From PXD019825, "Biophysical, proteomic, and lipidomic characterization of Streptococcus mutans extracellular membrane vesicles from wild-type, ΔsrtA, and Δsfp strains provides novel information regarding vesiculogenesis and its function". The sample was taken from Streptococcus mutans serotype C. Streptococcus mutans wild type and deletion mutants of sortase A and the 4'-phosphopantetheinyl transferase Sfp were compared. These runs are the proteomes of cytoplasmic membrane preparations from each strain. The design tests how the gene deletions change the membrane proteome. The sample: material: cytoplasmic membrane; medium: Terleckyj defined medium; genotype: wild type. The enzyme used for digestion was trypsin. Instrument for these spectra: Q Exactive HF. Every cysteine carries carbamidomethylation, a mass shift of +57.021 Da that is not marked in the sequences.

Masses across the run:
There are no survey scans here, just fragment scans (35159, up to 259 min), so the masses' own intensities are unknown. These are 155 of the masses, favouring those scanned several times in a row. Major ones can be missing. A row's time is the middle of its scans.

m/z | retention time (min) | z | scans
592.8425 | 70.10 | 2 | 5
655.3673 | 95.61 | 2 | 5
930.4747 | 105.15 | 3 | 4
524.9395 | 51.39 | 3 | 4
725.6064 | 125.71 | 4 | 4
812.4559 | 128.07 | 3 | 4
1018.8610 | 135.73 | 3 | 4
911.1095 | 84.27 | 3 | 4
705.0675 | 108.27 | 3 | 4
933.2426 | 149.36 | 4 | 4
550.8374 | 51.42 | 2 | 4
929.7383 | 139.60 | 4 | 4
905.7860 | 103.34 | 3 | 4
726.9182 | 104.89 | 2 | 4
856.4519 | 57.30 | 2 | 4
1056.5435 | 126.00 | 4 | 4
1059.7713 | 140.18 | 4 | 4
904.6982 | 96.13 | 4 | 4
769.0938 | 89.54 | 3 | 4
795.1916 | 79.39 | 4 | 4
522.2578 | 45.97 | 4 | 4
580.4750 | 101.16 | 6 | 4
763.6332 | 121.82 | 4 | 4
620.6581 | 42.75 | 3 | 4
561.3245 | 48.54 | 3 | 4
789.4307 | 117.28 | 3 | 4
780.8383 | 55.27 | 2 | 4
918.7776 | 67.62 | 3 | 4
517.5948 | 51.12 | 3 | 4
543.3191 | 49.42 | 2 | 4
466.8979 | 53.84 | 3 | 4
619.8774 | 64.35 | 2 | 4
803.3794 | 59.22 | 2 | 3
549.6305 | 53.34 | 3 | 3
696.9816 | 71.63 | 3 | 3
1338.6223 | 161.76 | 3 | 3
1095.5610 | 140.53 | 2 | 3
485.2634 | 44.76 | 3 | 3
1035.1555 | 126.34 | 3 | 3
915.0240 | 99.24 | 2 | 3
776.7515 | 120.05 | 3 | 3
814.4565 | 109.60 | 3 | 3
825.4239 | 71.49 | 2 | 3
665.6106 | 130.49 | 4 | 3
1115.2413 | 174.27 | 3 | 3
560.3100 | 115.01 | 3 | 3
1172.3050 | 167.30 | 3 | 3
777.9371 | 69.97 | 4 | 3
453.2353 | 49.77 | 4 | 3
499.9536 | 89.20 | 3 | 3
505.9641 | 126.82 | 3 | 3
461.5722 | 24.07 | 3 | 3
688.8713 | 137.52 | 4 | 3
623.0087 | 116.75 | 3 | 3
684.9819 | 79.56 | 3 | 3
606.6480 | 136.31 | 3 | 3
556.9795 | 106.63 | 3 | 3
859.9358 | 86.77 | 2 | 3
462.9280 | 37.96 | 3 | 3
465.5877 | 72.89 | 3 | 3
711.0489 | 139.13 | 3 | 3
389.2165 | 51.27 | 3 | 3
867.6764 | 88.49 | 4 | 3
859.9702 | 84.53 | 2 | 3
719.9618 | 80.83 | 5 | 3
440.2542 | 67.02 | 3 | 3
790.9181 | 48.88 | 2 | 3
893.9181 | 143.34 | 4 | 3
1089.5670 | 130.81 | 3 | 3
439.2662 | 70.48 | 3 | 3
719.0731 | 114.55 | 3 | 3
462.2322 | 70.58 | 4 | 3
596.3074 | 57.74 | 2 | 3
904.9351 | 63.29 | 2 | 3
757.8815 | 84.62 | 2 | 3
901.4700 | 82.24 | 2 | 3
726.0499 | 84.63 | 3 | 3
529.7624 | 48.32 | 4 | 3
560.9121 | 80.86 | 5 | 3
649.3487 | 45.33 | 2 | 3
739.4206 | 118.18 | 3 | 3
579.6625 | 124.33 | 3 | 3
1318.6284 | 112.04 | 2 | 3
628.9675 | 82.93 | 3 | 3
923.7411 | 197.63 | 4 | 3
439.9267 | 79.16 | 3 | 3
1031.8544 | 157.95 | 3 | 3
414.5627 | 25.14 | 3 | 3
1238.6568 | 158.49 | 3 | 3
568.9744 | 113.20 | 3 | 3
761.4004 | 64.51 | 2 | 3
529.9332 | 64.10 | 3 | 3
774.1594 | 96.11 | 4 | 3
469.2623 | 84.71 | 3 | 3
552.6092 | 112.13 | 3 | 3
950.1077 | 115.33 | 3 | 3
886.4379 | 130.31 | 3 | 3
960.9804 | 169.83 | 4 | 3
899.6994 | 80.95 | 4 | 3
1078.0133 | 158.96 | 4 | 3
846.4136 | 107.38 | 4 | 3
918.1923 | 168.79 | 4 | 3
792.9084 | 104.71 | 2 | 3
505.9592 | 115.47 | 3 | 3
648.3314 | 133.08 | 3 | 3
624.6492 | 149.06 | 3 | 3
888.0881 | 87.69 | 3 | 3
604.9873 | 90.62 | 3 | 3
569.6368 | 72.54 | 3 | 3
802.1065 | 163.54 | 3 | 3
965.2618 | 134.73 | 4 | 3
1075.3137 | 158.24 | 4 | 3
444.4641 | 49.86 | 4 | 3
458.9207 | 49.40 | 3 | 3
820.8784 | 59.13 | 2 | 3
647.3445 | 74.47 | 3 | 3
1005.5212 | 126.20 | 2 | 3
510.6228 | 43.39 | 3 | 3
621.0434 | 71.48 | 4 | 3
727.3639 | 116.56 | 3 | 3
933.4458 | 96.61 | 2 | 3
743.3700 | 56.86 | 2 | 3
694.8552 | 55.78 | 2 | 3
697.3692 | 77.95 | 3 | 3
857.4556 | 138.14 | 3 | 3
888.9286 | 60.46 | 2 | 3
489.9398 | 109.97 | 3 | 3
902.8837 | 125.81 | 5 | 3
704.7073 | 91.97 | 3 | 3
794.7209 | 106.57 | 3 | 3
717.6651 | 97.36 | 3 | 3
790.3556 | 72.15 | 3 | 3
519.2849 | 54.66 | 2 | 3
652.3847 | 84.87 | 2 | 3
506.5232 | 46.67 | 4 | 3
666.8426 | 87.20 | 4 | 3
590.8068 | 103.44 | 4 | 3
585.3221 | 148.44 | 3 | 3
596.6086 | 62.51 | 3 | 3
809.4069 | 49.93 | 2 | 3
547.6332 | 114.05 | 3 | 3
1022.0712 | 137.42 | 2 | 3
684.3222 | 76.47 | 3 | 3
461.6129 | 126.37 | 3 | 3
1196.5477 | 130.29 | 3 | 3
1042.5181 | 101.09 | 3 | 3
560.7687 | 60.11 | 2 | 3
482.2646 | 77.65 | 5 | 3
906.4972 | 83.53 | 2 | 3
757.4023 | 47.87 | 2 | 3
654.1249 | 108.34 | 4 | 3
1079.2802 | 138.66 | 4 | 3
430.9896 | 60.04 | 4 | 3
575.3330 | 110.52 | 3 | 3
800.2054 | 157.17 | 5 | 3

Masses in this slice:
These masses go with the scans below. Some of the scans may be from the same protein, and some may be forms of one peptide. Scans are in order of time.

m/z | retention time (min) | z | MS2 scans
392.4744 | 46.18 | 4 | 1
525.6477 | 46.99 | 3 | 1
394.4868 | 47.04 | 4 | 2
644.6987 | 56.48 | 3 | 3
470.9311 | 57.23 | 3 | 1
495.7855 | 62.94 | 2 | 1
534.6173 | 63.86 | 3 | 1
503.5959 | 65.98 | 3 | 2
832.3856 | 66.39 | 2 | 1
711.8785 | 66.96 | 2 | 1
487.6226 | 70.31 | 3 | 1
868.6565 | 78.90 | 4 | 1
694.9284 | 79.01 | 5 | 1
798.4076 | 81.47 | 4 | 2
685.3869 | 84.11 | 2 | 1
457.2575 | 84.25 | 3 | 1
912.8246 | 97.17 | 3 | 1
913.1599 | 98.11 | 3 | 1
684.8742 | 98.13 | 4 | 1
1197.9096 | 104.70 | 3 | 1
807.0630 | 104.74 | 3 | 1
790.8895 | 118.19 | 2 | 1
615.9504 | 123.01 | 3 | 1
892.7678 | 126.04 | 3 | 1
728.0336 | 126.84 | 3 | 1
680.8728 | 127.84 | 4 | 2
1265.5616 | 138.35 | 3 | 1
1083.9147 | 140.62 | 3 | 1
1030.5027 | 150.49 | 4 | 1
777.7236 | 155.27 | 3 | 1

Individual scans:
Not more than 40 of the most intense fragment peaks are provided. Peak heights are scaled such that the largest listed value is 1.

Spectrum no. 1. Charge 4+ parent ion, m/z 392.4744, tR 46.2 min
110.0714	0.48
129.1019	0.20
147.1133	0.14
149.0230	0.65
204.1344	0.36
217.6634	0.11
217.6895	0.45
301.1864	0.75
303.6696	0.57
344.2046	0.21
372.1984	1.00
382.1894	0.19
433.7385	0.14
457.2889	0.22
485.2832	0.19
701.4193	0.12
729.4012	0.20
Peptide call: RASGILMHISSLPGK (prob. 0.99)
From: 4-alpha-glucanotransferase (malQ, Q8DT30)
Labelled peaks: 110.0714 imm H; 129.1019 y1-H2O; 147.1133 y1; 204.1344 y2; 301.1864 y3; 344.2046 a4; 372.1984 b4; 382.1894 internal LMH; 433.7385 b8^2; 457.2889 a5; 485.2832 b5; 701.4193 y7; 729.4012 b7

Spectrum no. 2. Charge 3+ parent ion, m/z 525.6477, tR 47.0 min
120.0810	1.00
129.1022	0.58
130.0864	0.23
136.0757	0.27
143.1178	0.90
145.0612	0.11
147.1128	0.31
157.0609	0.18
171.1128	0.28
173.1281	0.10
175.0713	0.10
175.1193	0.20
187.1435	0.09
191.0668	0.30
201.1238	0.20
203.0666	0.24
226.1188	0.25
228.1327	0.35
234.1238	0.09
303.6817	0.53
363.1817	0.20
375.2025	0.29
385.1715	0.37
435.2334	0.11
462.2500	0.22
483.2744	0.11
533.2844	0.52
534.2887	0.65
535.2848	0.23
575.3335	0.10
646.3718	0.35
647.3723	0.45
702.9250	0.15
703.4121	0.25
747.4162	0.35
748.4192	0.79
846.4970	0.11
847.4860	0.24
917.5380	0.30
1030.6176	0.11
Peptide call: AVINFLADKTNLKK (prob. 0.90)
From: 4-alpha-glucanotransferase (malQ, Q8DT30)
Labelled peaks: 120.0810 imm F; 129.1022 y1-H2O; 130.0864 y1-NH3; 143.1178 a2; 147.1128 y1; 171.1128 b2; 375.2025 internal INF; 646.3718 y11^2; 702.9250 y12^2; 846.4970 y7; 917.5380 y8; 1030.6176 y9
Likely interfering peptide: SDVTIAVGMR (2+), giving 175.1193 y1; 203.0666 b2; 363.1817 y3; 462.2500 y4; 533.2844 y5; 747.4162 y7

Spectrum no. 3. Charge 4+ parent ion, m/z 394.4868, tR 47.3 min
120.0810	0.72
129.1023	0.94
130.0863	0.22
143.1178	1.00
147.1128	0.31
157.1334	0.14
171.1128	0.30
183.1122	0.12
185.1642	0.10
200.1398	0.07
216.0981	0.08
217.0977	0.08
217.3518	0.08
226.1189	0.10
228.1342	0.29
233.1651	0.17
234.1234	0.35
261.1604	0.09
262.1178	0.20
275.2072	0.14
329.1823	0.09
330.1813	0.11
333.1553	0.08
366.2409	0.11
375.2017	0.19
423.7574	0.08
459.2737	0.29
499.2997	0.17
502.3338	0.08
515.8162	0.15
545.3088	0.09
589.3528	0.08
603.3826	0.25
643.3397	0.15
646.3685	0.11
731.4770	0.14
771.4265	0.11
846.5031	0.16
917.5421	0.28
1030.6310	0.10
Same neutral mass as scan 2, at another charge and at about the same time. The peaks in common include that scan's b2, y1, y7, y8, y9 and y11^2.
Peptide call: AVINFLADKTNLKK (prob. 0.99)
From: 4-alpha-glucanotransferase (malQ, Q8DT30)
Labelled peaks: 120.0810 imm F; 129.1023 y1-H2O; 130.0863 y1-NH3; 143.1178 a2; 147.1128 y1; 171.1128 b2; 200.1398 internal IN-CO; 216.0981 internal TN; 228.1342 internal IN; 233.1651 internal FL-CO; 234.1234 internal NF-CO; 261.1604 internal FL; 262.1178 internal NF; 275.2072 y2; 329.1823 internal TNL; 366.2409 y6^2; 375.2017 internal INF; 423.7574 y7^2; 459.2737 y8^2; 502.3338 y4; 515.8162 y9^2; 545.3088 b5; 589.3528 y10^2; 603.3826 y5; 646.3685 y11^2; 731.4770 y6; 846.5031 y7; 917.5421 y8; 1030.6310 y9

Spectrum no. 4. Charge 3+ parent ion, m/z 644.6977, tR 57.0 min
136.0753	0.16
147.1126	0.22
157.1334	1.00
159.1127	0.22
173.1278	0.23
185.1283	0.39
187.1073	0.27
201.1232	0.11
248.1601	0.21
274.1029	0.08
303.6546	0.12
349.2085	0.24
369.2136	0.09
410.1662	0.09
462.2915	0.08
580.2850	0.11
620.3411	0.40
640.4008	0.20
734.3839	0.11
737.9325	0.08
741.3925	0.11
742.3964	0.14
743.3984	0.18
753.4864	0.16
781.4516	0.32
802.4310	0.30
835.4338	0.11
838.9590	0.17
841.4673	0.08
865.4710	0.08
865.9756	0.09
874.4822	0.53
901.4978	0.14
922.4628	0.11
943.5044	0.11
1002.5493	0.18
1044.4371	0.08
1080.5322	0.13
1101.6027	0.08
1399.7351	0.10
Peptide call: AIADSPIKREELFITTK (prob. 0.99)
From: Reductase (SMU_837, Q8DUR6)
Labelled peaks: 147.1126 y1; 157.1334 a2; 185.1283 b2; 248.1601 y2; 274.1029 internal ADS; 349.2085 y3; 462.2915 y4; 737.9325 y12^2; 781.4516 y13^2; 838.9590 y14^2; 865.4710 y15-H2O^2; 865.9756 y15-NH3^2; 874.4822 y15^2
Likely interfering peptide: TVKPTILVGTSTNPGAFTK (3+), giving 201.1232 b2; 620.3411 y6; 640.4008 b6; 734.3839 y7; 753.4864 b7; 835.4338 y8; 922.4628 y9; 1080.5322 y11

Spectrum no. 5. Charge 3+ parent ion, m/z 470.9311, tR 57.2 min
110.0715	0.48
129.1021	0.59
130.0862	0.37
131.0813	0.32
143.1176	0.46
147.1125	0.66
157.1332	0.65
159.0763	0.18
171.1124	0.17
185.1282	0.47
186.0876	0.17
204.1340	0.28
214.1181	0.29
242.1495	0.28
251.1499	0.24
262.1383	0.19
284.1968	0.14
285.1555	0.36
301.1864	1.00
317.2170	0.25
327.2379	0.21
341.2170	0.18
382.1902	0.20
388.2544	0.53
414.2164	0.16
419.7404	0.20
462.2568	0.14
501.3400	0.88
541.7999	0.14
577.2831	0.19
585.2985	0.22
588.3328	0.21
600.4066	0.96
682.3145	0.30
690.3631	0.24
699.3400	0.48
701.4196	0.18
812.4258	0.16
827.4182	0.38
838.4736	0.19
Relative to scan 1, the neutral mass is about 156.10 Da lighter. Shared peaks include that scan's y1, y2, y3 and y7.
Peptide call: ASGILMHISSLPGK (prob. 0.99)
From: 4-alpha-glucanotransferase (malQ, Q8DT30)
Labelled peaks: 110.0715 imm H; 129.1021 y1-H2O; 130.0862 y1-NH3; 131.0813 a2; 147.1125 y1; 159.0763 b2; 204.1340 y2; 242.1495 y5-H2O^2; 284.1968 internal GIL; 301.1864 y3; 382.1902 internal LMH; 419.7404 y8^2; 541.7999 y10^2; 588.3328 y6; 701.4196 y7; 838.4736 y8
Likely interfering peptide: NKNLDNIVLAGIK (3+), giving 317.2170 y3; 388.2544 y4; 501.3400 y5; 585.2985 b5; 600.4066 y6; 699.3400 b6; 812.4258 b7

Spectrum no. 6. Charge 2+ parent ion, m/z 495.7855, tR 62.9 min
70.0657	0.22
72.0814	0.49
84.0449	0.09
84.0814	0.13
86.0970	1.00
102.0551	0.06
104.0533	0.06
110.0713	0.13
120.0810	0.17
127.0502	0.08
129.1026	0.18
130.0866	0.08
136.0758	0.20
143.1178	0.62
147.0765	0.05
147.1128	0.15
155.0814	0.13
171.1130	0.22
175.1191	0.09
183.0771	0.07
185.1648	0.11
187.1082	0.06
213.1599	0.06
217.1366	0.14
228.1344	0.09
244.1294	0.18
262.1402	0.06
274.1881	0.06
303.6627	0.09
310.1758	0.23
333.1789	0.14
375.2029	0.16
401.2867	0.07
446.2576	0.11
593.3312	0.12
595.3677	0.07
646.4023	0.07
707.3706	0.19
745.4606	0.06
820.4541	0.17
Compared with scan 3, this peptide measures about 584.36 Da lighter. Shared peaks include scan 3's b2 and y1. Shifted by that mass: that scan's y7 to 262.1402 (y2 here), y8 to 333.1789 (y3 here), y9 to 446.2576 (y4 here).
Peptide call: AVINFLADK (prob. 0.99)
From: 4-alpha-glucanotransferase (malQ, Q8DT30)
Labelled peaks: 72.0814 imm V; 84.0814 imm K-NH3; 86.0970 imm L/I; 120.0810 imm F; 129.1026 y1-H2O; 130.0866 y1-NH3; 143.1178 a2; 147.1128 y1; 171.1130 b2; 185.1648 internal VI-CO; 213.1599 internal VI; 228.1344 internal IN; 244.1294 y2-H2O; 262.1402 y2; 333.1789 y3; 375.2029 internal INF; 446.2576 y4; 593.3312 y5; 707.3706 y6; 820.4541 y7

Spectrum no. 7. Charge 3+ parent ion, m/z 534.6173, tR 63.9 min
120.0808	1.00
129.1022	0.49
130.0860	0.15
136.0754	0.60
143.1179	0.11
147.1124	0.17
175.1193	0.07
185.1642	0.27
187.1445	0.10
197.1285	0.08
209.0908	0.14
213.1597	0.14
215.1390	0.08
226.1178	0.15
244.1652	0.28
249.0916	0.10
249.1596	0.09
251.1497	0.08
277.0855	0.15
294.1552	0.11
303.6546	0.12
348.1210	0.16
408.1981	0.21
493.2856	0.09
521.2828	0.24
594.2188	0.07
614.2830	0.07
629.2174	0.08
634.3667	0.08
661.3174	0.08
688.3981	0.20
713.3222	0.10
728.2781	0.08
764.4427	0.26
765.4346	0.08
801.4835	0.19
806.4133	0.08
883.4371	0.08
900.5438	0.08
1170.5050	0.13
Peptide call: M(ox)EAYTLINGVHIPK (prob. 0.90)
From: Reductase (SMU_837, Q8DUR6)
Labelled peaks: 129.1022 y1-H2O; 130.0860 y1-NH3; 136.0754 imm Y; 147.1124 y1; 244.1652 y2; 249.0916 a2; 277.0855 b2; 294.1552 internal GVH; 348.1210 b3; 408.1981 internal NGVH; 594.2188 b5-H2O; 661.3174 b6-CH4SO; 764.4427 y7

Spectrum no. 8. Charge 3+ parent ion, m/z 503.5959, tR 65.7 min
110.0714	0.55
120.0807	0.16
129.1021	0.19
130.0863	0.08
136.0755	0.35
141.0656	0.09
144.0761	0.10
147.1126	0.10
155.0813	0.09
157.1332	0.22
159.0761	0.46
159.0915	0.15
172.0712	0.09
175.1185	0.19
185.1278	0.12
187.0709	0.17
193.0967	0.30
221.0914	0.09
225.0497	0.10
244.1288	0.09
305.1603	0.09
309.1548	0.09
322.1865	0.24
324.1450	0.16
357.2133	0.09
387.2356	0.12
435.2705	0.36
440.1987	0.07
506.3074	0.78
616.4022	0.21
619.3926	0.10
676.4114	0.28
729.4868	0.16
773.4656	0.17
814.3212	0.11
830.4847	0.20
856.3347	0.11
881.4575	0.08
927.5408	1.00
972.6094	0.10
Peptide call: NGSWHPGPGIALFR (prob. 0.99)
From: 4-alpha-glucanotransferase (malQ, Q8DT30)
Labelled peaks: 110.0714 imm H; 120.0807 imm F; 144.0761 a2; 155.0813 internal PG; 157.1332 internal IA-CO; 159.0915 imm W; 172.0712 b2; 175.1185 y1; 185.1278 internal IA; 305.1603 y2-NH3; 309.1548 internal PGPG; 322.1865 y2; 324.1450 internal WH; 387.2356 y7^2; 435.2705 y3; 506.3074 y4; 619.3926 y5; 676.4114 y6; 773.4656 y7; 830.4847 y8; 927.5408 y9

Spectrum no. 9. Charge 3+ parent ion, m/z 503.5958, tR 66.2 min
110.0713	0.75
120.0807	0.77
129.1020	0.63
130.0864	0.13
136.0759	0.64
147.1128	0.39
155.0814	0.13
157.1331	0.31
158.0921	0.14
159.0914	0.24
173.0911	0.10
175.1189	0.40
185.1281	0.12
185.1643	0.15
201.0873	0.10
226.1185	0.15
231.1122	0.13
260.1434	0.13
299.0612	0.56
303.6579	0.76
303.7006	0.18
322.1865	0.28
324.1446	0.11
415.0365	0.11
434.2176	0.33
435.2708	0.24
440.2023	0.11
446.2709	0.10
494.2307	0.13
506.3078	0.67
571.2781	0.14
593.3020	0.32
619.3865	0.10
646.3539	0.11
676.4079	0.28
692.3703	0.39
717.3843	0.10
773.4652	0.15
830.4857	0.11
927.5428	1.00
The same precursor as scan 8. The peaks in common include scan 8's y2, y3, y4, y5, y6, y7, y8 and y9.
Peptide call: NGSWHPGPGIALFR (prob. 0.99)
From: 4-alpha-glucanotransferase (malQ, Q8DT30)
Labelled peaks: 110.0713 imm H; 120.0807 imm F; 155.0814 internal PG; 157.1331 internal IA-CO; 158.0921 y1-NH3; 159.0914 imm W; 175.1189 y1; 185.1281 internal IA; 322.1865 y2; 324.1446 internal WH; 435.2708 y3; 506.3078 y4; 619.3865 y5; 676.4079 y6; 773.4652 y7; 830.4857 y8; 927.5428 y9

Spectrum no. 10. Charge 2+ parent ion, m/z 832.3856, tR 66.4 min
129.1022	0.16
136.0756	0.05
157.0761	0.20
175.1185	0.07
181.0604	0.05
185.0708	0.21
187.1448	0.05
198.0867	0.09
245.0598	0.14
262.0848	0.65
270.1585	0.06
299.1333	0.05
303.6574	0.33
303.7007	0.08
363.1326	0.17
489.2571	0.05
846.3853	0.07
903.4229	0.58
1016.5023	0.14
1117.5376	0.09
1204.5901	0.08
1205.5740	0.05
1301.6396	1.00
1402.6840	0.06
Peptide call: M(ox)NTPSTIGGNWQWR (prob. 0.99)
From: 4-alpha-glucanotransferase (malQ, Q8DT30)
Labelled peaks: 175.1185 y1; 198.0867 b2-CH4SO; 245.0598 b2-NH3; 262.0848 b2; 299.1333 b3-CH4SO; 363.1326 b3; 489.2571 y3; 903.4229 y7; 1016.5023 y8; 1117.5376 y9; 1204.5901 y10; 1301.6396 y11; 1402.6840 y12

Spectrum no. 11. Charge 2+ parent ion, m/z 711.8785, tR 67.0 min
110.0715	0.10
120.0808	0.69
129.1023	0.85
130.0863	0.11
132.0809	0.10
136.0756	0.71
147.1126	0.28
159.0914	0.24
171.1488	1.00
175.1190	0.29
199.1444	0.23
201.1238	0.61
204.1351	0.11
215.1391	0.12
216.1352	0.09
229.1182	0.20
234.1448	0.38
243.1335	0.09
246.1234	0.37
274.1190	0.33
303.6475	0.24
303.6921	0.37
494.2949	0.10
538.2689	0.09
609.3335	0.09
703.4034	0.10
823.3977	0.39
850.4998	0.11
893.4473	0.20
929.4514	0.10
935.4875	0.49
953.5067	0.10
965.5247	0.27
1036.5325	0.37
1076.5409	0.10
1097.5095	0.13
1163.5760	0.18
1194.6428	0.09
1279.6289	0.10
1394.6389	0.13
Peptide call: DLTQDKIDFLSK (prob. 0.99)
From: 4-alpha-glucanotransferase (malQ, Q8DT30) (or a close relative)
Labelled peaks: 120.0808 imm F; 129.1023 y1-H2O; 130.0863 y1-NH3; 147.1126 y1; 201.1238 a2; 216.1352 y2-H2O; 229.1182 b2; 234.1448 y2; 494.2949 y4; 609.3335 y5; 850.4998 y7; 929.4514 b8; 965.5247 y8; 1076.5409 b9; 1194.6428 y10

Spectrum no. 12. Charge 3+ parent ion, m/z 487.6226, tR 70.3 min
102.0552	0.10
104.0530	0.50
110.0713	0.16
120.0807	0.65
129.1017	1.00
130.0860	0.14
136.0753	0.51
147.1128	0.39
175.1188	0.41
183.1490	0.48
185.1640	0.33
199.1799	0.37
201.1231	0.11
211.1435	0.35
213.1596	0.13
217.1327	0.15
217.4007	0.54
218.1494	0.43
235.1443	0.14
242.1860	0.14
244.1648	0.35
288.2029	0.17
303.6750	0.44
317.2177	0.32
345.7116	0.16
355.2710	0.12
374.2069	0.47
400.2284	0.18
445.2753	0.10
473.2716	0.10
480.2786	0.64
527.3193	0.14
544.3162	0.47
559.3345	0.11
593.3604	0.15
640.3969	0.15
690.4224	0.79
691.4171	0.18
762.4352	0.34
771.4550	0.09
Peptide call: IKIIGDMPIYVAK (prob. 0.99)
From: 4-alpha-glucanotransferase (malQ, Q8DT30)
Labelled peaks: 104.0530 imm M; 129.1017 y1-H2O; 130.0860 y1-NH3; 136.0753 imm Y; 147.1128 y1; 201.1231 y2-NH3; 218.1494 y2; 242.1860 b2; 317.2177 y3; 345.7116 y6^2; 355.2710 b3; 374.2069 internal PIY; 473.2716 internal PIYV; 480.2786 y4; 544.3162 internal PIYVA; 593.3604 y5; 640.3969 b6; 690.4224 y6; 771.4550 b7

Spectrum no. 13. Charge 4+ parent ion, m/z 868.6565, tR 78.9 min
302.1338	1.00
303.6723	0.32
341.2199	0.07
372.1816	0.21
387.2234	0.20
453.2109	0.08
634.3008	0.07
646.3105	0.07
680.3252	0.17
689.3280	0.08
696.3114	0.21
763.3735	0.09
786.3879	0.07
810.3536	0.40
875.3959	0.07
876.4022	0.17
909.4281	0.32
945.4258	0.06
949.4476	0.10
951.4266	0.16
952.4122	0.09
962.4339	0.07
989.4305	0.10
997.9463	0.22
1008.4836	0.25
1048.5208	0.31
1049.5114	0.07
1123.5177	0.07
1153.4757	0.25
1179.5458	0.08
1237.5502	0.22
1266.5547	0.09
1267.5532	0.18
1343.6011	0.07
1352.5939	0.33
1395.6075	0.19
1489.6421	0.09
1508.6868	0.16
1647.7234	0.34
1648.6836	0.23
Peptide call: SVDIPHHYVQNSVAYIGTHDNDVVNGWYDR as its M+1 isotope (prob. 0.45) / SVDIPHHYVQN(deam)SVAYIGTHDNDVVNGWYDR (prob. 0.45) / SVDIPHHYVQ(deam)NSVAYIGTHDNDVVNGWYDR (prob. 0.10)
A deamidated peptide is hard to tell from a heavier isotope of the unmodified one.
From: 4-alpha-glucanotransferase (malQ, Q8DT30)
Labelled peaks, assuming the first: 302.1338 b3; 453.2109 y3; 680.3252 b12-H2O^2; 689.3280 b12^2; 696.3114 y5; 786.3879 b7; 810.3536 y6; 909.4281 y7; 949.4476 b8; 962.4339 y16^2; 989.4305 y17-NH3^2; 997.9463 y17^2; 1008.4836 y8; 1048.5208 b9; 1123.5177 y9; 1237.5502 y10; 1352.5939 y11; 1489.6421 y12; 1647.7234 y14

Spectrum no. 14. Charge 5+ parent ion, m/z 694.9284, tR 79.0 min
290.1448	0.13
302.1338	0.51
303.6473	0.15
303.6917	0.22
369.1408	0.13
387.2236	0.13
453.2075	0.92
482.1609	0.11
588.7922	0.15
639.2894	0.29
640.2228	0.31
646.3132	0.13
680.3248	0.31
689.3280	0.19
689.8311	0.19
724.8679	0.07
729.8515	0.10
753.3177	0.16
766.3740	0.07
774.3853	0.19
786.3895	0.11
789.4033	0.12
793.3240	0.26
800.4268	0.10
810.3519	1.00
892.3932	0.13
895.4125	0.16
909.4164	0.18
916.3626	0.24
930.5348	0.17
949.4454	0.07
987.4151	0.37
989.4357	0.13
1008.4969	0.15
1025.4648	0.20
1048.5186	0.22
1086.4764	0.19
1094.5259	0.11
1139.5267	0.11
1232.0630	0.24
Peptide call: SVDIPHHYVQNSVAYIGTHDNDVVNGWYDR (prob. 0.90)
From: 4-alpha-glucanotransferase (malQ, Q8DT30)
Labelled peaks: 290.1448 y2; 302.1338 b3; 453.2075 y3; 482.1609 internal HDND; 588.7922 b10^2; 639.2894 y4; 680.3248 b12-H2O^2; 689.3280 b12^2; 689.8311 b12^2+i; 729.8515 b13-H2O^2; 774.3853 b14^2; 786.3895 b7; 793.3240 y6-NH3; 810.3519 y6; 892.3932 y7-NH3; 909.4164 y7; 949.4454 b8; 989.4357 y17-NH3^2; 1008.4969 y8; 1048.5186 b9; 1232.0630 b22^2

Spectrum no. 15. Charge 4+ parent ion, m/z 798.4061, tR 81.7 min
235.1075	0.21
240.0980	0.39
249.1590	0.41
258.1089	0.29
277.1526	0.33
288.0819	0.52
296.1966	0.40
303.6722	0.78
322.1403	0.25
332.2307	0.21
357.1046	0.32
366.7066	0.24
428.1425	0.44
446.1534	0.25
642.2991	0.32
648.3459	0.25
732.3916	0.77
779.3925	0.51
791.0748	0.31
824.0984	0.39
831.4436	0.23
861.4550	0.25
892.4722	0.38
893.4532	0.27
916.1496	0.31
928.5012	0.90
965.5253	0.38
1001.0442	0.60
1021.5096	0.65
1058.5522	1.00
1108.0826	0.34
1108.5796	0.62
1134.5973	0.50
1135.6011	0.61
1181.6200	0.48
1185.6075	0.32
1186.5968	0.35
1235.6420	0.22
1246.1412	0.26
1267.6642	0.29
Peptide call: LTVEQEEFVDAYTNRKPIEPVNQAMLR (prob. 0.90)
From: 4-alpha-glucanotransferase (malQ, Q8DT30)
Labelled peaks: 296.1966 b3-H2O; 732.3916 y6; 831.4436 y7; 928.5012 y8; 965.5253 y16^2; 1001.0442 y17^2; 1058.5522 y18^2; 1108.0826 y19^2; 1108.5796 y19^2+i; 1181.6200 y20^2; 1246.1412 y21^2; 1267.6642 y11

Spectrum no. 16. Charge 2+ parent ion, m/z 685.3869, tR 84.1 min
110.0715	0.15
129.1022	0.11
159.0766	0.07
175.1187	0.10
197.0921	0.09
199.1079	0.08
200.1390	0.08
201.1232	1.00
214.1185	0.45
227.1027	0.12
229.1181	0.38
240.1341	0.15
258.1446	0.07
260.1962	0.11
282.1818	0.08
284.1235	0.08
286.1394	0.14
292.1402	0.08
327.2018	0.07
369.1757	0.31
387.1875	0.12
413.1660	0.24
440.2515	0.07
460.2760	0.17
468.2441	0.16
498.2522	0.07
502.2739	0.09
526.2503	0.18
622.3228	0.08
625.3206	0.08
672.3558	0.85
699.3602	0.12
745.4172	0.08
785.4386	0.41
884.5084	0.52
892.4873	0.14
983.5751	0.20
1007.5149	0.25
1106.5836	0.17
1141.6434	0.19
Peptide call: DIGTVVLPDAELK (prob. 0.90)
From: Cytidylate kinase (cmk, Q8DV23)
Labelled peaks: 129.1022 y1-H2O; 159.0766 internal GT; 201.1232 a2; 229.1181 b2; 258.1446 a3; 260.1962 y2; 284.1235 internal PDA; 286.1394 b3; 369.1757 b4-H2O; 387.1875 b4; 413.1660 internal PDAE; 460.2760 y4; 468.2441 b5-H2O; 526.2503 internal PDAEL; 672.3558 y6; 785.4386 y7; 884.5084 y8; 983.5751 y9; 1141.6434 y11
Likely interfering peptide: VNIIDTPGHVDFTIEVQR (3+), giving 175.1187 y1; 214.1185 b2; 327.2018 b3; 745.4172 y6; 892.4873 y7; 1007.5149 y8; 1106.5836 y9

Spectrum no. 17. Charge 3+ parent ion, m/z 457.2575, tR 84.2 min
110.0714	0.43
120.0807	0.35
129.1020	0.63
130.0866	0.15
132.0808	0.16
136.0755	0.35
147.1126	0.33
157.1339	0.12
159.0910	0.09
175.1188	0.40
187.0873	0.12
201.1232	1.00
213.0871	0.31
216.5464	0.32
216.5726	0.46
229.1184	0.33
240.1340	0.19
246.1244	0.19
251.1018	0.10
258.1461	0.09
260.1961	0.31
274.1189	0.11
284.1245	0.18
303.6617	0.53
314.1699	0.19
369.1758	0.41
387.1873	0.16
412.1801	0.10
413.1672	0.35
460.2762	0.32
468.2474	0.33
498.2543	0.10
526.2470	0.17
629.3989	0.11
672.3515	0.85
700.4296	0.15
The same neutral mass as scan 16, in a different charge state and at about the same time. Shared peaks include that scan's b2, b4, y2, y4 and y6.
Peptide call: DIGTVVLPDAELK (prob. 0.99)
From: Cytidylate kinase (cmk, Q8DV23)
Labelled peaks: 129.1020 y1-H2O; 130.0866 y1-NH3; 147.1126 y1; 201.1232 a2; 213.0871 internal PD; 229.1184 b2; 258.1461 a3; 260.1961 y2; 284.1245 internal PDA; 314.1699 internal AEL; 369.1758 b4-H2O; 387.1873 b4; 413.1672 internal PDAE; 460.2762 y4; 468.2474 b5-H2O; 526.2470 internal PDAEL; 672.3515 y6

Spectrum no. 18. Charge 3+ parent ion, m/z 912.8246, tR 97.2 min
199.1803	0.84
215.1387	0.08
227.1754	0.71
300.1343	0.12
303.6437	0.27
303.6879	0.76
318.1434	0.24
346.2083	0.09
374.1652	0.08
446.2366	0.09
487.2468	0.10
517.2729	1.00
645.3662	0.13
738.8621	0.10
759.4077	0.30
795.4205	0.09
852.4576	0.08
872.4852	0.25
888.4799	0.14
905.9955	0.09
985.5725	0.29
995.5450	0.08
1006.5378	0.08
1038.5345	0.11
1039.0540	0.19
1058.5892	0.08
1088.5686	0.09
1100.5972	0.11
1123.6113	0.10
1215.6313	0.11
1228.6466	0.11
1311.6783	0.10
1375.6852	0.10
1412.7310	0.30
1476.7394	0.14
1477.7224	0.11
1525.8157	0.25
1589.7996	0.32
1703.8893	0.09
Peptide call: LLFSTVSNTAILTM(ox)QDLLNKPASSR (prob. 0.99)
From: 4-alpha-glucanotransferase (malQ, Q8DT30)
Labelled peaks: 199.1803 a2; 215.1387 internal LT; 227.1754 b2; 374.1652 internal SNTA; 517.2729 y5; 645.3662 y6; 738.8621 y13^2; 759.4077 y7; 795.4205 y14^2; 872.4852 y8; 985.5725 y9; 1006.5378 y19-CH4SO^2; 1038.5345 y19^2; 1100.5972 y10; 1228.6466 y11; 1375.6852 y12; 1476.7394 y13; 1525.8157 y14-CH4SO; 1589.7996 y14

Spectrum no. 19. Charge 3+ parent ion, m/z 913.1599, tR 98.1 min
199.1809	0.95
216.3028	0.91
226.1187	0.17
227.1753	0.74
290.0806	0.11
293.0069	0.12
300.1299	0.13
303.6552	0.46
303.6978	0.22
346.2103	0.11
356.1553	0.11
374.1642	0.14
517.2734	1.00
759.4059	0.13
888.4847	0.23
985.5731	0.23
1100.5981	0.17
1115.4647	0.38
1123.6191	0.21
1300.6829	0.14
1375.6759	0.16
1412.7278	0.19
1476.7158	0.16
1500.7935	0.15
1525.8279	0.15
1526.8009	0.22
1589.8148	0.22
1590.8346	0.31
Peptide call: LLFSTVSNTAILTM(ox)QDLLNKPASSR as its M+1 isotope (prob. 0.85) / none of these (prob. 0.15)
From: 4-alpha-glucanotransferase (malQ, Q8DT30)
Labelled peaks: 199.1809 a2; 227.1753 b2; 374.1642 internal SNTA; 517.2734 y5; 759.4059 y7; 985.5731 y9; 1100.5981 y10; 1375.6759 y12; 1476.7158 y13; 1525.8279 y14-CH4SO; 1589.8148 y14

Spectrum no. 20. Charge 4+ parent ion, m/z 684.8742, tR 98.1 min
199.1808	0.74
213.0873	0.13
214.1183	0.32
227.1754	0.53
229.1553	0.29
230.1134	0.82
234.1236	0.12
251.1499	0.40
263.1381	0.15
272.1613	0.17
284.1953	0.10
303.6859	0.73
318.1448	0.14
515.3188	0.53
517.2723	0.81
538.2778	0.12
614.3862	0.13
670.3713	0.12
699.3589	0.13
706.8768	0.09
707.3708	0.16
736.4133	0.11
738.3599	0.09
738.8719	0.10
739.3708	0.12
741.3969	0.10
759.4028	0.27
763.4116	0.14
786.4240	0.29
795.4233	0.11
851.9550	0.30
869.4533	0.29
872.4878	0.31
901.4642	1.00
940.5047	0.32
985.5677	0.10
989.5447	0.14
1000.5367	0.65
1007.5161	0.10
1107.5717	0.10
Same neutral mass as scan 18, in a different charge state. Recurring here: that scan's b2, y5, y7, y8, y9, y13^2 and y14^2.
Peptide call: LLFSTVSNTAILTM(ox)QDLLNKPASSR (prob. 0.90)
From: 4-alpha-glucanotransferase (malQ, Q8DT30)
Labelled peaks: 199.1808 a2; 227.1754 b2; 517.2723 y5; 706.8768 y13-CH4SO^2; 738.8719 y13^2; 739.3708 y13^2+i; 741.3969 y7-H2O; 759.4028 y7; 763.4116 y14-CH4SO^2; 786.4240 y14-H2O^2; 795.4233 y14^2; 851.9550 y15^2; 872.4878 y8; 985.5677 y9

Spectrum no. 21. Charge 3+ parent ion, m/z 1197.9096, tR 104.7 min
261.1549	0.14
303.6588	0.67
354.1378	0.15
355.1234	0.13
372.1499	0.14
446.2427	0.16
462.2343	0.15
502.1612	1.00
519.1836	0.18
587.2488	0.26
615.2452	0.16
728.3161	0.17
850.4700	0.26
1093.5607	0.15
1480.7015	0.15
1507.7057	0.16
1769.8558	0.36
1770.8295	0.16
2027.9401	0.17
Peptide call: QNEM(ox)ILEAYSPLGTGSIFDNQTAQDLANKYNK as its M+2 isotope (prob. 0.40) / QNEM(ox)ILEAYSPLGTGSIFDN(deam)QTAQDLANKYNK as its M+1 isotope (prob. 0.15) / none of these (prob. 0.45)
A deamidated peptide is hard to tell from a heavier isotope of the unmodified one.
From: Reductase (SMU_837, Q8DUR6), if the peptide is right
Labelled peaks, assuming the first: 261.1549 y2; 354.1378 b3-H2O; 355.1234 b3-NH3; 372.1499 b3; 502.1612 b4-NH3; 519.1836 b4; 615.2452 b5-NH3; 850.4700 y7; 1093.5607 y9; 1769.8558 y15

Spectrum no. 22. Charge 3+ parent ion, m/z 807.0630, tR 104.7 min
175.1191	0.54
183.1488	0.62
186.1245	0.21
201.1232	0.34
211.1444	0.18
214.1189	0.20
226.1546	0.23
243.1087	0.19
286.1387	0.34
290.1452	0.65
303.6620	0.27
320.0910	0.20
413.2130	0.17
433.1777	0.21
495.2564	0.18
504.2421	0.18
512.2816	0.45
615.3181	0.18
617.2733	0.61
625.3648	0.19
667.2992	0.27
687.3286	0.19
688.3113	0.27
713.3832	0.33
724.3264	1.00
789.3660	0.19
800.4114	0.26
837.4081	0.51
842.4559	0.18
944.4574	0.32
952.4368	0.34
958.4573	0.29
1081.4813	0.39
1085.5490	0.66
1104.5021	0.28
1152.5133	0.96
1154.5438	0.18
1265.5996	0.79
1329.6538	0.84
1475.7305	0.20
Peptide call: AVQNVLGDM(ox)PIIAEDLGYVDDR (prob. 0.99)
From: 4-alpha-glucanotransferase (malQ, Q8DT30)
Labelled peaks: 175.1191 y1; 183.1488 internal PI-CO; 186.1245 internal NV-CO; 211.1444 internal PI; 214.1189 internal NV; 243.1087 internal QN; 286.1387 internal LGD; 290.1452 y2; 320.0910 internal GDM(ox); 413.2130 b4; 433.1777 internal LGDM(ox); 495.2564 b5-NH3; 504.2421 y4; 512.2816 b5; 625.3648 b6; 667.2992 y5; 724.3264 y6; 837.4081 y7; 944.4574 b9; 952.4368 y8; 1081.4813 y9; 1152.5133 y10; 1265.5996 y11; 1475.7305 y13

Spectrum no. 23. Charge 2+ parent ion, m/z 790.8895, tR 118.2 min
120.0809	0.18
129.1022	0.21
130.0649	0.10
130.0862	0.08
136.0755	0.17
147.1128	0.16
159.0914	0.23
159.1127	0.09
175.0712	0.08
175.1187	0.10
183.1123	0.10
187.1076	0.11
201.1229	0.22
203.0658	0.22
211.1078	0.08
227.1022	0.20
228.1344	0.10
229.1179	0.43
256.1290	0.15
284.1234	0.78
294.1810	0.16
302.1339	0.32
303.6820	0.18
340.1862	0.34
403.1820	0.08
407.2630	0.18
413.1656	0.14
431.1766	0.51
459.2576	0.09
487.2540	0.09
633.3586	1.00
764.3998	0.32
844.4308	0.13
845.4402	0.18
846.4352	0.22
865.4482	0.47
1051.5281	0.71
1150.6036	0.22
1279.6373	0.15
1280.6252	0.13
Peptide call: DSVEVWTMPELFK (prob. 0.99)
From: 4-alpha-glucanotransferase (malQ, Q8DT30)
Labelled peaks: 120.0809 imm F; 129.1022 y1-H2O; 130.0862 y1-NH3; 147.1128 y1; 159.0914 imm W; 159.1127 internal SV-CO; 175.0712 a2; 187.1076 internal SV; 201.1229 internal VE-CO; 203.0658 b2; 211.1078 internal VE-H2O; 227.1022 internal PE; 229.1179 internal VE; 284.1234 b3-H2O; 294.1810 y2; 302.1339 b3; 340.1862 internal PEL; 403.1820 a4; 407.2630 y3; 413.1656 b4-H2O; 431.1766 b4; 487.2540 internal PELF; 633.3586 y5; 764.3998 y6; 865.4482 y7; 1051.5281 y8; 1150.6036 y9; 1279.6373 y10

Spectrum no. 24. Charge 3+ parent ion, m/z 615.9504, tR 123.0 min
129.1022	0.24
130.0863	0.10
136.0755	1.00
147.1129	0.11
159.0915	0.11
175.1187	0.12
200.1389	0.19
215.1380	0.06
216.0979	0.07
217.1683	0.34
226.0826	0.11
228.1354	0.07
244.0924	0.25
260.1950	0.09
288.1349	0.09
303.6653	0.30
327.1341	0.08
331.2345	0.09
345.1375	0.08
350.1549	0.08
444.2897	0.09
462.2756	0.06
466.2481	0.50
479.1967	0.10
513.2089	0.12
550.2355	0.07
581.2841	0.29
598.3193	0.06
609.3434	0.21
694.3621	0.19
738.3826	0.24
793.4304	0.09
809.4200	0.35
Peptide call: NETWLDDYAEFMAIK (prob. 0.99)
From: 4-alpha-glucanotransferase (malQ, Q8DT30)
Labelled peaks: 129.1022 y1-H2O; 130.0863 y1-NH3; 136.0755 imm Y; 147.1129 y1; 159.0915 imm W; 216.0979 a2; 226.0826 b2-H2O; 244.0924 b2; 260.1950 y2; 288.1349 internal TW; 327.1341 b3-H2O; 331.2345 y3; 345.1375 b3; 350.1549 internal FMA; 462.2756 y4; 479.1967 internal AEFM; 513.2089 b4-H2O; 609.3434 y5; 738.3826 y6; 809.4200 y7

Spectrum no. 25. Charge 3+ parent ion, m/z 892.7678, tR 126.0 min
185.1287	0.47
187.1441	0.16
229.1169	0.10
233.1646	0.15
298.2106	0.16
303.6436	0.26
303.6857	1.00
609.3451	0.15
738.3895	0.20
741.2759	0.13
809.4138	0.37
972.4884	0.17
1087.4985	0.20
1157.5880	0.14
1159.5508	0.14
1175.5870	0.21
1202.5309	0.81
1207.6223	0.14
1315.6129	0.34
Relative to scan 24, this peptide measures about 830.45 Da heavier. Recurring here: that scan's y5, y6 and y7. Shifted by that mass: scan 24's b3 to 1175.5870 (b10 here).
Peptide call: LALFEEKNETWLDDYAEFMAIK (prob. 0.90)
From: 4-alpha-glucanotransferase (malQ, Q8DT30)
Labelled peaks: 185.1287 b2; 229.1169 internal LD; 298.2106 b3; 609.3451 y5; 738.3895 y6; 809.4138 y7; 972.4884 y8; 1087.4985 y9; 1157.5880 b10-H2O; 1175.5870 b10; 1202.5309 y10; 1315.6129 y11

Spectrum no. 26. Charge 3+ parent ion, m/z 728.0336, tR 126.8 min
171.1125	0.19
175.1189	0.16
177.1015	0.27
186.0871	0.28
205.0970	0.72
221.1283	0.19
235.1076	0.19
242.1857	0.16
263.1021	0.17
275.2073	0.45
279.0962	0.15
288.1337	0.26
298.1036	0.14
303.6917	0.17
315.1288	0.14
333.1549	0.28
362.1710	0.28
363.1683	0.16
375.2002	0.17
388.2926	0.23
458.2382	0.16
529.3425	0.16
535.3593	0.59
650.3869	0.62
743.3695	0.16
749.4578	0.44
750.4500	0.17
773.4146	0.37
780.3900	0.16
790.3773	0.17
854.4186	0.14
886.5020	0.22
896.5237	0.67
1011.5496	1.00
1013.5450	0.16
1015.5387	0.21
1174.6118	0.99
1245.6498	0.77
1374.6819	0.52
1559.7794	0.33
Peptide call: FGIGTFGQEAYDFVDFLKK (prob. 0.99)
From: 4-alpha-glucanotransferase (malQ, Q8DT30)
Labelled peaks: 171.1125 internal GI; 177.1015 a2; 186.0871 internal GQ; 205.0970 b2; 235.1076 internal AY; 242.1857 internal LK; 263.1021 internal DF; 275.2073 y2; 279.0962 internal YD; 315.1288 internal GQE; 333.1549 internal FGQ; 362.1710 internal DFV; 363.1683 internal GTFG; 375.2002 b4; 388.2926 y3; 458.2382 b5-H2O; 535.3593 y4; 650.3869 y5; 743.3695 y12-NH3^2; 749.4578 y6; 780.3900 y13^2; 896.5237 y7; 1011.5496 y8; 1174.6118 y9; 1245.6498 y10; 1374.6819 y11; 1559.7794 y13

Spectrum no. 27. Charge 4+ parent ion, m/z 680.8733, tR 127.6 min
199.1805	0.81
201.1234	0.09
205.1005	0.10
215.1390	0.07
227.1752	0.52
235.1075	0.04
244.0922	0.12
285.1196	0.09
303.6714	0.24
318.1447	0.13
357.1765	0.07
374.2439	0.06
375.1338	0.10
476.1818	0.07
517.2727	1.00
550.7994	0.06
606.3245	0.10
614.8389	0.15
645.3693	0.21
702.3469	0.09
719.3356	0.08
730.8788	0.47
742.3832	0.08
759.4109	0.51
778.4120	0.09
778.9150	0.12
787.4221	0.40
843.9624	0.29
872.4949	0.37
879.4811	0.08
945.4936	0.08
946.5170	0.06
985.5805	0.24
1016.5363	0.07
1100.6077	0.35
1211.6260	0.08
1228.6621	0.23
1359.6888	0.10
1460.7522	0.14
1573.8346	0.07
Against scan 18, the neutral mass is about 15.99 Da lighter. The peaks in common include scan 18's b2, y5, y6, y7, y8, y9, y10 and y11. Shifted by that mass, divided by the ion's charge: that scan's y13 to 1460.7522, y13^2 to 730.8788, y14 to 1573.8346, y14^2 to 787.4221.
Peptide call: LLFSTVSNTAILTMQDLLNKPASSR (prob. 0.99)
From: 4-alpha-glucanotransferase (malQ, Q8DT30)
Labelled peaks: 199.1805 a2; 201.1234 internal TV; 215.1390 internal LT; 227.1752 b2; 235.1075 internal FS; 244.0922 internal QD; 357.1765 internal QDL; 374.2439 b3; 375.1338 internal MQD; 476.1818 internal TMQD; 517.2727 y5; 606.3245 y11-NH3^2; 614.8389 y11^2; 645.3693 y6; 730.8788 y13^2; 742.3832 y7-NH3; 759.4109 y7; 778.4120 y14-H2O^2; 778.9150 y14-NH3^2; 787.4221 y14^2; 843.9624 y15^2; 872.4949 y8; 879.4811 y16^2; 985.5805 y9; 1016.5363 b10-H2O; 1100.6077 y10; 1228.6621 y11; 1460.7522 y13; 1573.8346 y14

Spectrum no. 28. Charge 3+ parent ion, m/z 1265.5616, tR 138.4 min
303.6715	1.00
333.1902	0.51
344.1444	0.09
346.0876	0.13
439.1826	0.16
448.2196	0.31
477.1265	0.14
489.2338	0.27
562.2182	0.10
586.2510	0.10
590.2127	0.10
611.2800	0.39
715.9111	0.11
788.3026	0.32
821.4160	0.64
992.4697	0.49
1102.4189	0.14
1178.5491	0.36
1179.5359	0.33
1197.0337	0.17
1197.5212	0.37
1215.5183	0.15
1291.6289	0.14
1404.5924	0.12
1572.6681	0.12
Peptide call: MDDDLQPLSVAGCPPDEFSDEGQLWGNPIYDWK (prob. 0.90)
From: 4-alpha-glucanotransferase (malQ, Q8DT30)
Labelled peaks: 333.1902 y2; 344.1444 internal DDL; 346.0876 internal DDD; 439.1826 internal PPDE; 448.2196 y3; 477.1265 b4; 489.2338 internal PIYD; 562.2182 a5; 586.2510 internal PPDEF; 590.2127 b5; 611.2800 y4; 821.4160 y6; 992.4697 y8; 1178.5491 y9; 1197.0337 y20^2; 1291.6289 y10

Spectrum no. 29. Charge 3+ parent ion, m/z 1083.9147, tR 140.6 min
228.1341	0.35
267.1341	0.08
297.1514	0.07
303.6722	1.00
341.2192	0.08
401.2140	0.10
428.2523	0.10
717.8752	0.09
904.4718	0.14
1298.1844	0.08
Peptide call: NILSNLAIFDFDLTEDDILKLDKIENVK as its M+1 isotope (prob. 0.50) / NILSNLAIFDFDLTEDDILKLDKIEN(deam)VK (prob. 0.05) / none of these (prob. 0.45)
A deamidated peptide is hard to tell from a heavier isotope of the unmodified one.
From: Reductase (SMU_837, Q8DUR6), if the peptide is right
Labelled peaks, assuming the first: 228.1341 b2; 341.2192 b3; 428.2523 b4

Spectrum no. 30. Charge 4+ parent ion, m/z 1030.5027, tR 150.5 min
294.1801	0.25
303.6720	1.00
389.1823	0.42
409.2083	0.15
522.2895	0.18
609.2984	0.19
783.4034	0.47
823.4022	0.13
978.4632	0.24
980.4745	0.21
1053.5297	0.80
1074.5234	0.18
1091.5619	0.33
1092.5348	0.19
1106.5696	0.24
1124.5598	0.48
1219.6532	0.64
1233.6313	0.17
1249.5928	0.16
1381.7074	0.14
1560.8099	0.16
Peptide call: TGQTYWQLLPLTTTSYGDSPYQSFSAVAGNVNFIDFK as its M+2 isotope (prob. 0.85) / none of these (prob. 0.15)
From: 4-alpha-glucanotransferase (malQ, Q8DT30)
Labelled peaks: 294.1801 y2; 389.1823 internal PYQ; 409.2083 y3; 522.2895 y4; 783.4034 y6; 978.4632 b8; 1053.5297 y9; 1074.5234 b9-NH3; 1091.5619 b9; 1106.5696 y10-H2O; 1124.5598 y10; 1381.7074 y13

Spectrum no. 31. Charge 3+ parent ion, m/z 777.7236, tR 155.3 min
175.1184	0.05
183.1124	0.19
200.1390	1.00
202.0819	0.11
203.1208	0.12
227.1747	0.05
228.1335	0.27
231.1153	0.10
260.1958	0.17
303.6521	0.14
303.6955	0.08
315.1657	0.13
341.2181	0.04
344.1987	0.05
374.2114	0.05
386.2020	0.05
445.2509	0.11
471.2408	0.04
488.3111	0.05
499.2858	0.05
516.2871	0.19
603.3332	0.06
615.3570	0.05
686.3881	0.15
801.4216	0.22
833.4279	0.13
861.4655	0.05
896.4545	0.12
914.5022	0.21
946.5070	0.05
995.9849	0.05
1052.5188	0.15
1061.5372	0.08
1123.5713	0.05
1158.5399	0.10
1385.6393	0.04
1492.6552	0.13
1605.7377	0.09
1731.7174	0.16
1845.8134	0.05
Peptide call: NILSNLAIFDFDLTEDDILK with a sodium ion in place of a proton (+21.982 Da) (unlocalised) (prob. 0.90)
From: Reductase (SMU_837, Q8DUR6)
Labelled peaks: 200.1390 a2; 202.0819 internal SN; 227.1747 internal IL; 228.1335 b2; 260.1958 y2; 315.1657 internal LSN; 341.2181 b3; 386.2020 internal SNLA; 488.3111 y4; 603.3332 y5; 833.4279 y7; 946.5070 y8; 995.9849 y17^2; 1052.5188 y18^2; 1061.5372 y9; 1123.5713 b10; 1492.6552 y12; 1605.7377 y13

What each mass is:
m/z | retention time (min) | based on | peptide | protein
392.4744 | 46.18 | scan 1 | RASGILMHISSLPGK | malQ
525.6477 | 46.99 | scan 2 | AVINFLADKTNLKK | malQ
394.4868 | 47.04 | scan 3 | AVINFLADKTNLKK | malQ
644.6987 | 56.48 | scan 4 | AIADSPIKREELFITTK | Reductase (Q8DUR6)
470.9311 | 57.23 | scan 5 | ASGILMHISSLPGK | malQ
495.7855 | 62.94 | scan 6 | AVINFLADK | malQ
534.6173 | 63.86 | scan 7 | M(ox)EAYTLINGVHIPK | Reductase (Q8DUR6)
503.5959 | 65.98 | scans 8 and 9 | NGSWHPGPGIALFR | malQ
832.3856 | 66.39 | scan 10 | M(ox)NTPSTIGGNWQWR | malQ
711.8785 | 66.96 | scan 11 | DLTQDKIDFLSK | malQ (or a close relative)
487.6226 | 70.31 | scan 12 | IKIIGDMPIYVAK | malQ
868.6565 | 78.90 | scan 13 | SVDIPHHYVQNSVAYIGTHDNDVVNGWYDR as its M+1 isotope (uncertain) | malQ
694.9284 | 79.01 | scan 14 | SVDIPHHYVQNSVAYIGTHDNDVVNGWYDR | malQ
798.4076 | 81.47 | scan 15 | LTVEQEEFVDAYTNRKPIEPVNQAMLR | malQ
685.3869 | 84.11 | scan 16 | DIGTVVLPDAELK | cmk
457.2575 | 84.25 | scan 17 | DIGTVVLPDAELK | cmk
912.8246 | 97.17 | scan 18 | LLFSTVSNTAILTM(ox)QDLLNKPASSR | malQ
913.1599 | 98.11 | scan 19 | LLFSTVSNTAILTM(ox)QDLLNKPASSR as its M+1 isotope | malQ
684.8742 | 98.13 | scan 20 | LLFSTVSNTAILTM(ox)QDLLNKPASSR | malQ
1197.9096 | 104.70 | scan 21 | QNEM(ox)ILEAYSPLGTGSIFDNQTAQDLANKYNK as its M+2 isotope (only a guess) | Reductase (Q8DUR6), if the peptide is right
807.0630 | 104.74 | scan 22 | AVQNVLGDM(ox)PIIAEDLGYVDDR | malQ
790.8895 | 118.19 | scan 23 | DSVEVWTMPELFK | malQ
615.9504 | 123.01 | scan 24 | NETWLDDYAEFMAIK | malQ
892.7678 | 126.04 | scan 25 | LALFEEKNETWLDDYAEFMAIK | malQ
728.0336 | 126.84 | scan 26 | FGIGTFGQEAYDFVDFLKK | malQ
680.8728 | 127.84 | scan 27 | LLFSTVSNTAILTMQDLLNKPASSR | malQ
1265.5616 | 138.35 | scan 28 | MDDDLQPLSVAGCPPDEFSDEGQLWGNPIYDWK | malQ
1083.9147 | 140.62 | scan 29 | NILSNLAIFDFDLTEDDILKLDKIENVK as its M+1 isotope (uncertain) | Reductase (Q8DUR6), if the peptide is right
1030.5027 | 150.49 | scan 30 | TGQTYWQLLPLTTTSYGDSPYQSFSAVAGNVNFIDFK as its M+2 isotope | malQ
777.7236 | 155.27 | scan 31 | NILSNLAIFDFDLTEDDILK, carrying a sodium ion in place of a proton (+21.982 Da) at an undetermined site | Reductase (Q8DUR6)

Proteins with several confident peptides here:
- Scans 1, 2, 3, 5, 6, 8, 9, 10, 11, 12, 13, 14, 15, 18, 19, 20, 22, 23, 24, 25, 26, 27, 28 and 30: 18 peptides of 4-alpha-glucanotransferase (malQ, Q8DT30). These scans cover residues 4-74, 115-150, 211-269, 316-351, 378-473 and 478-489 of its 509 residues. 1 of the peptides could also come from a close relative.
- Scans 4, 7 and 31: 3 peptides of Reductase (SMU_837, Q8DUR6). These scans cover residues 1-14, 58-74 and 243-262 of its 280 residues. Scans 21 and 29 may belong here too.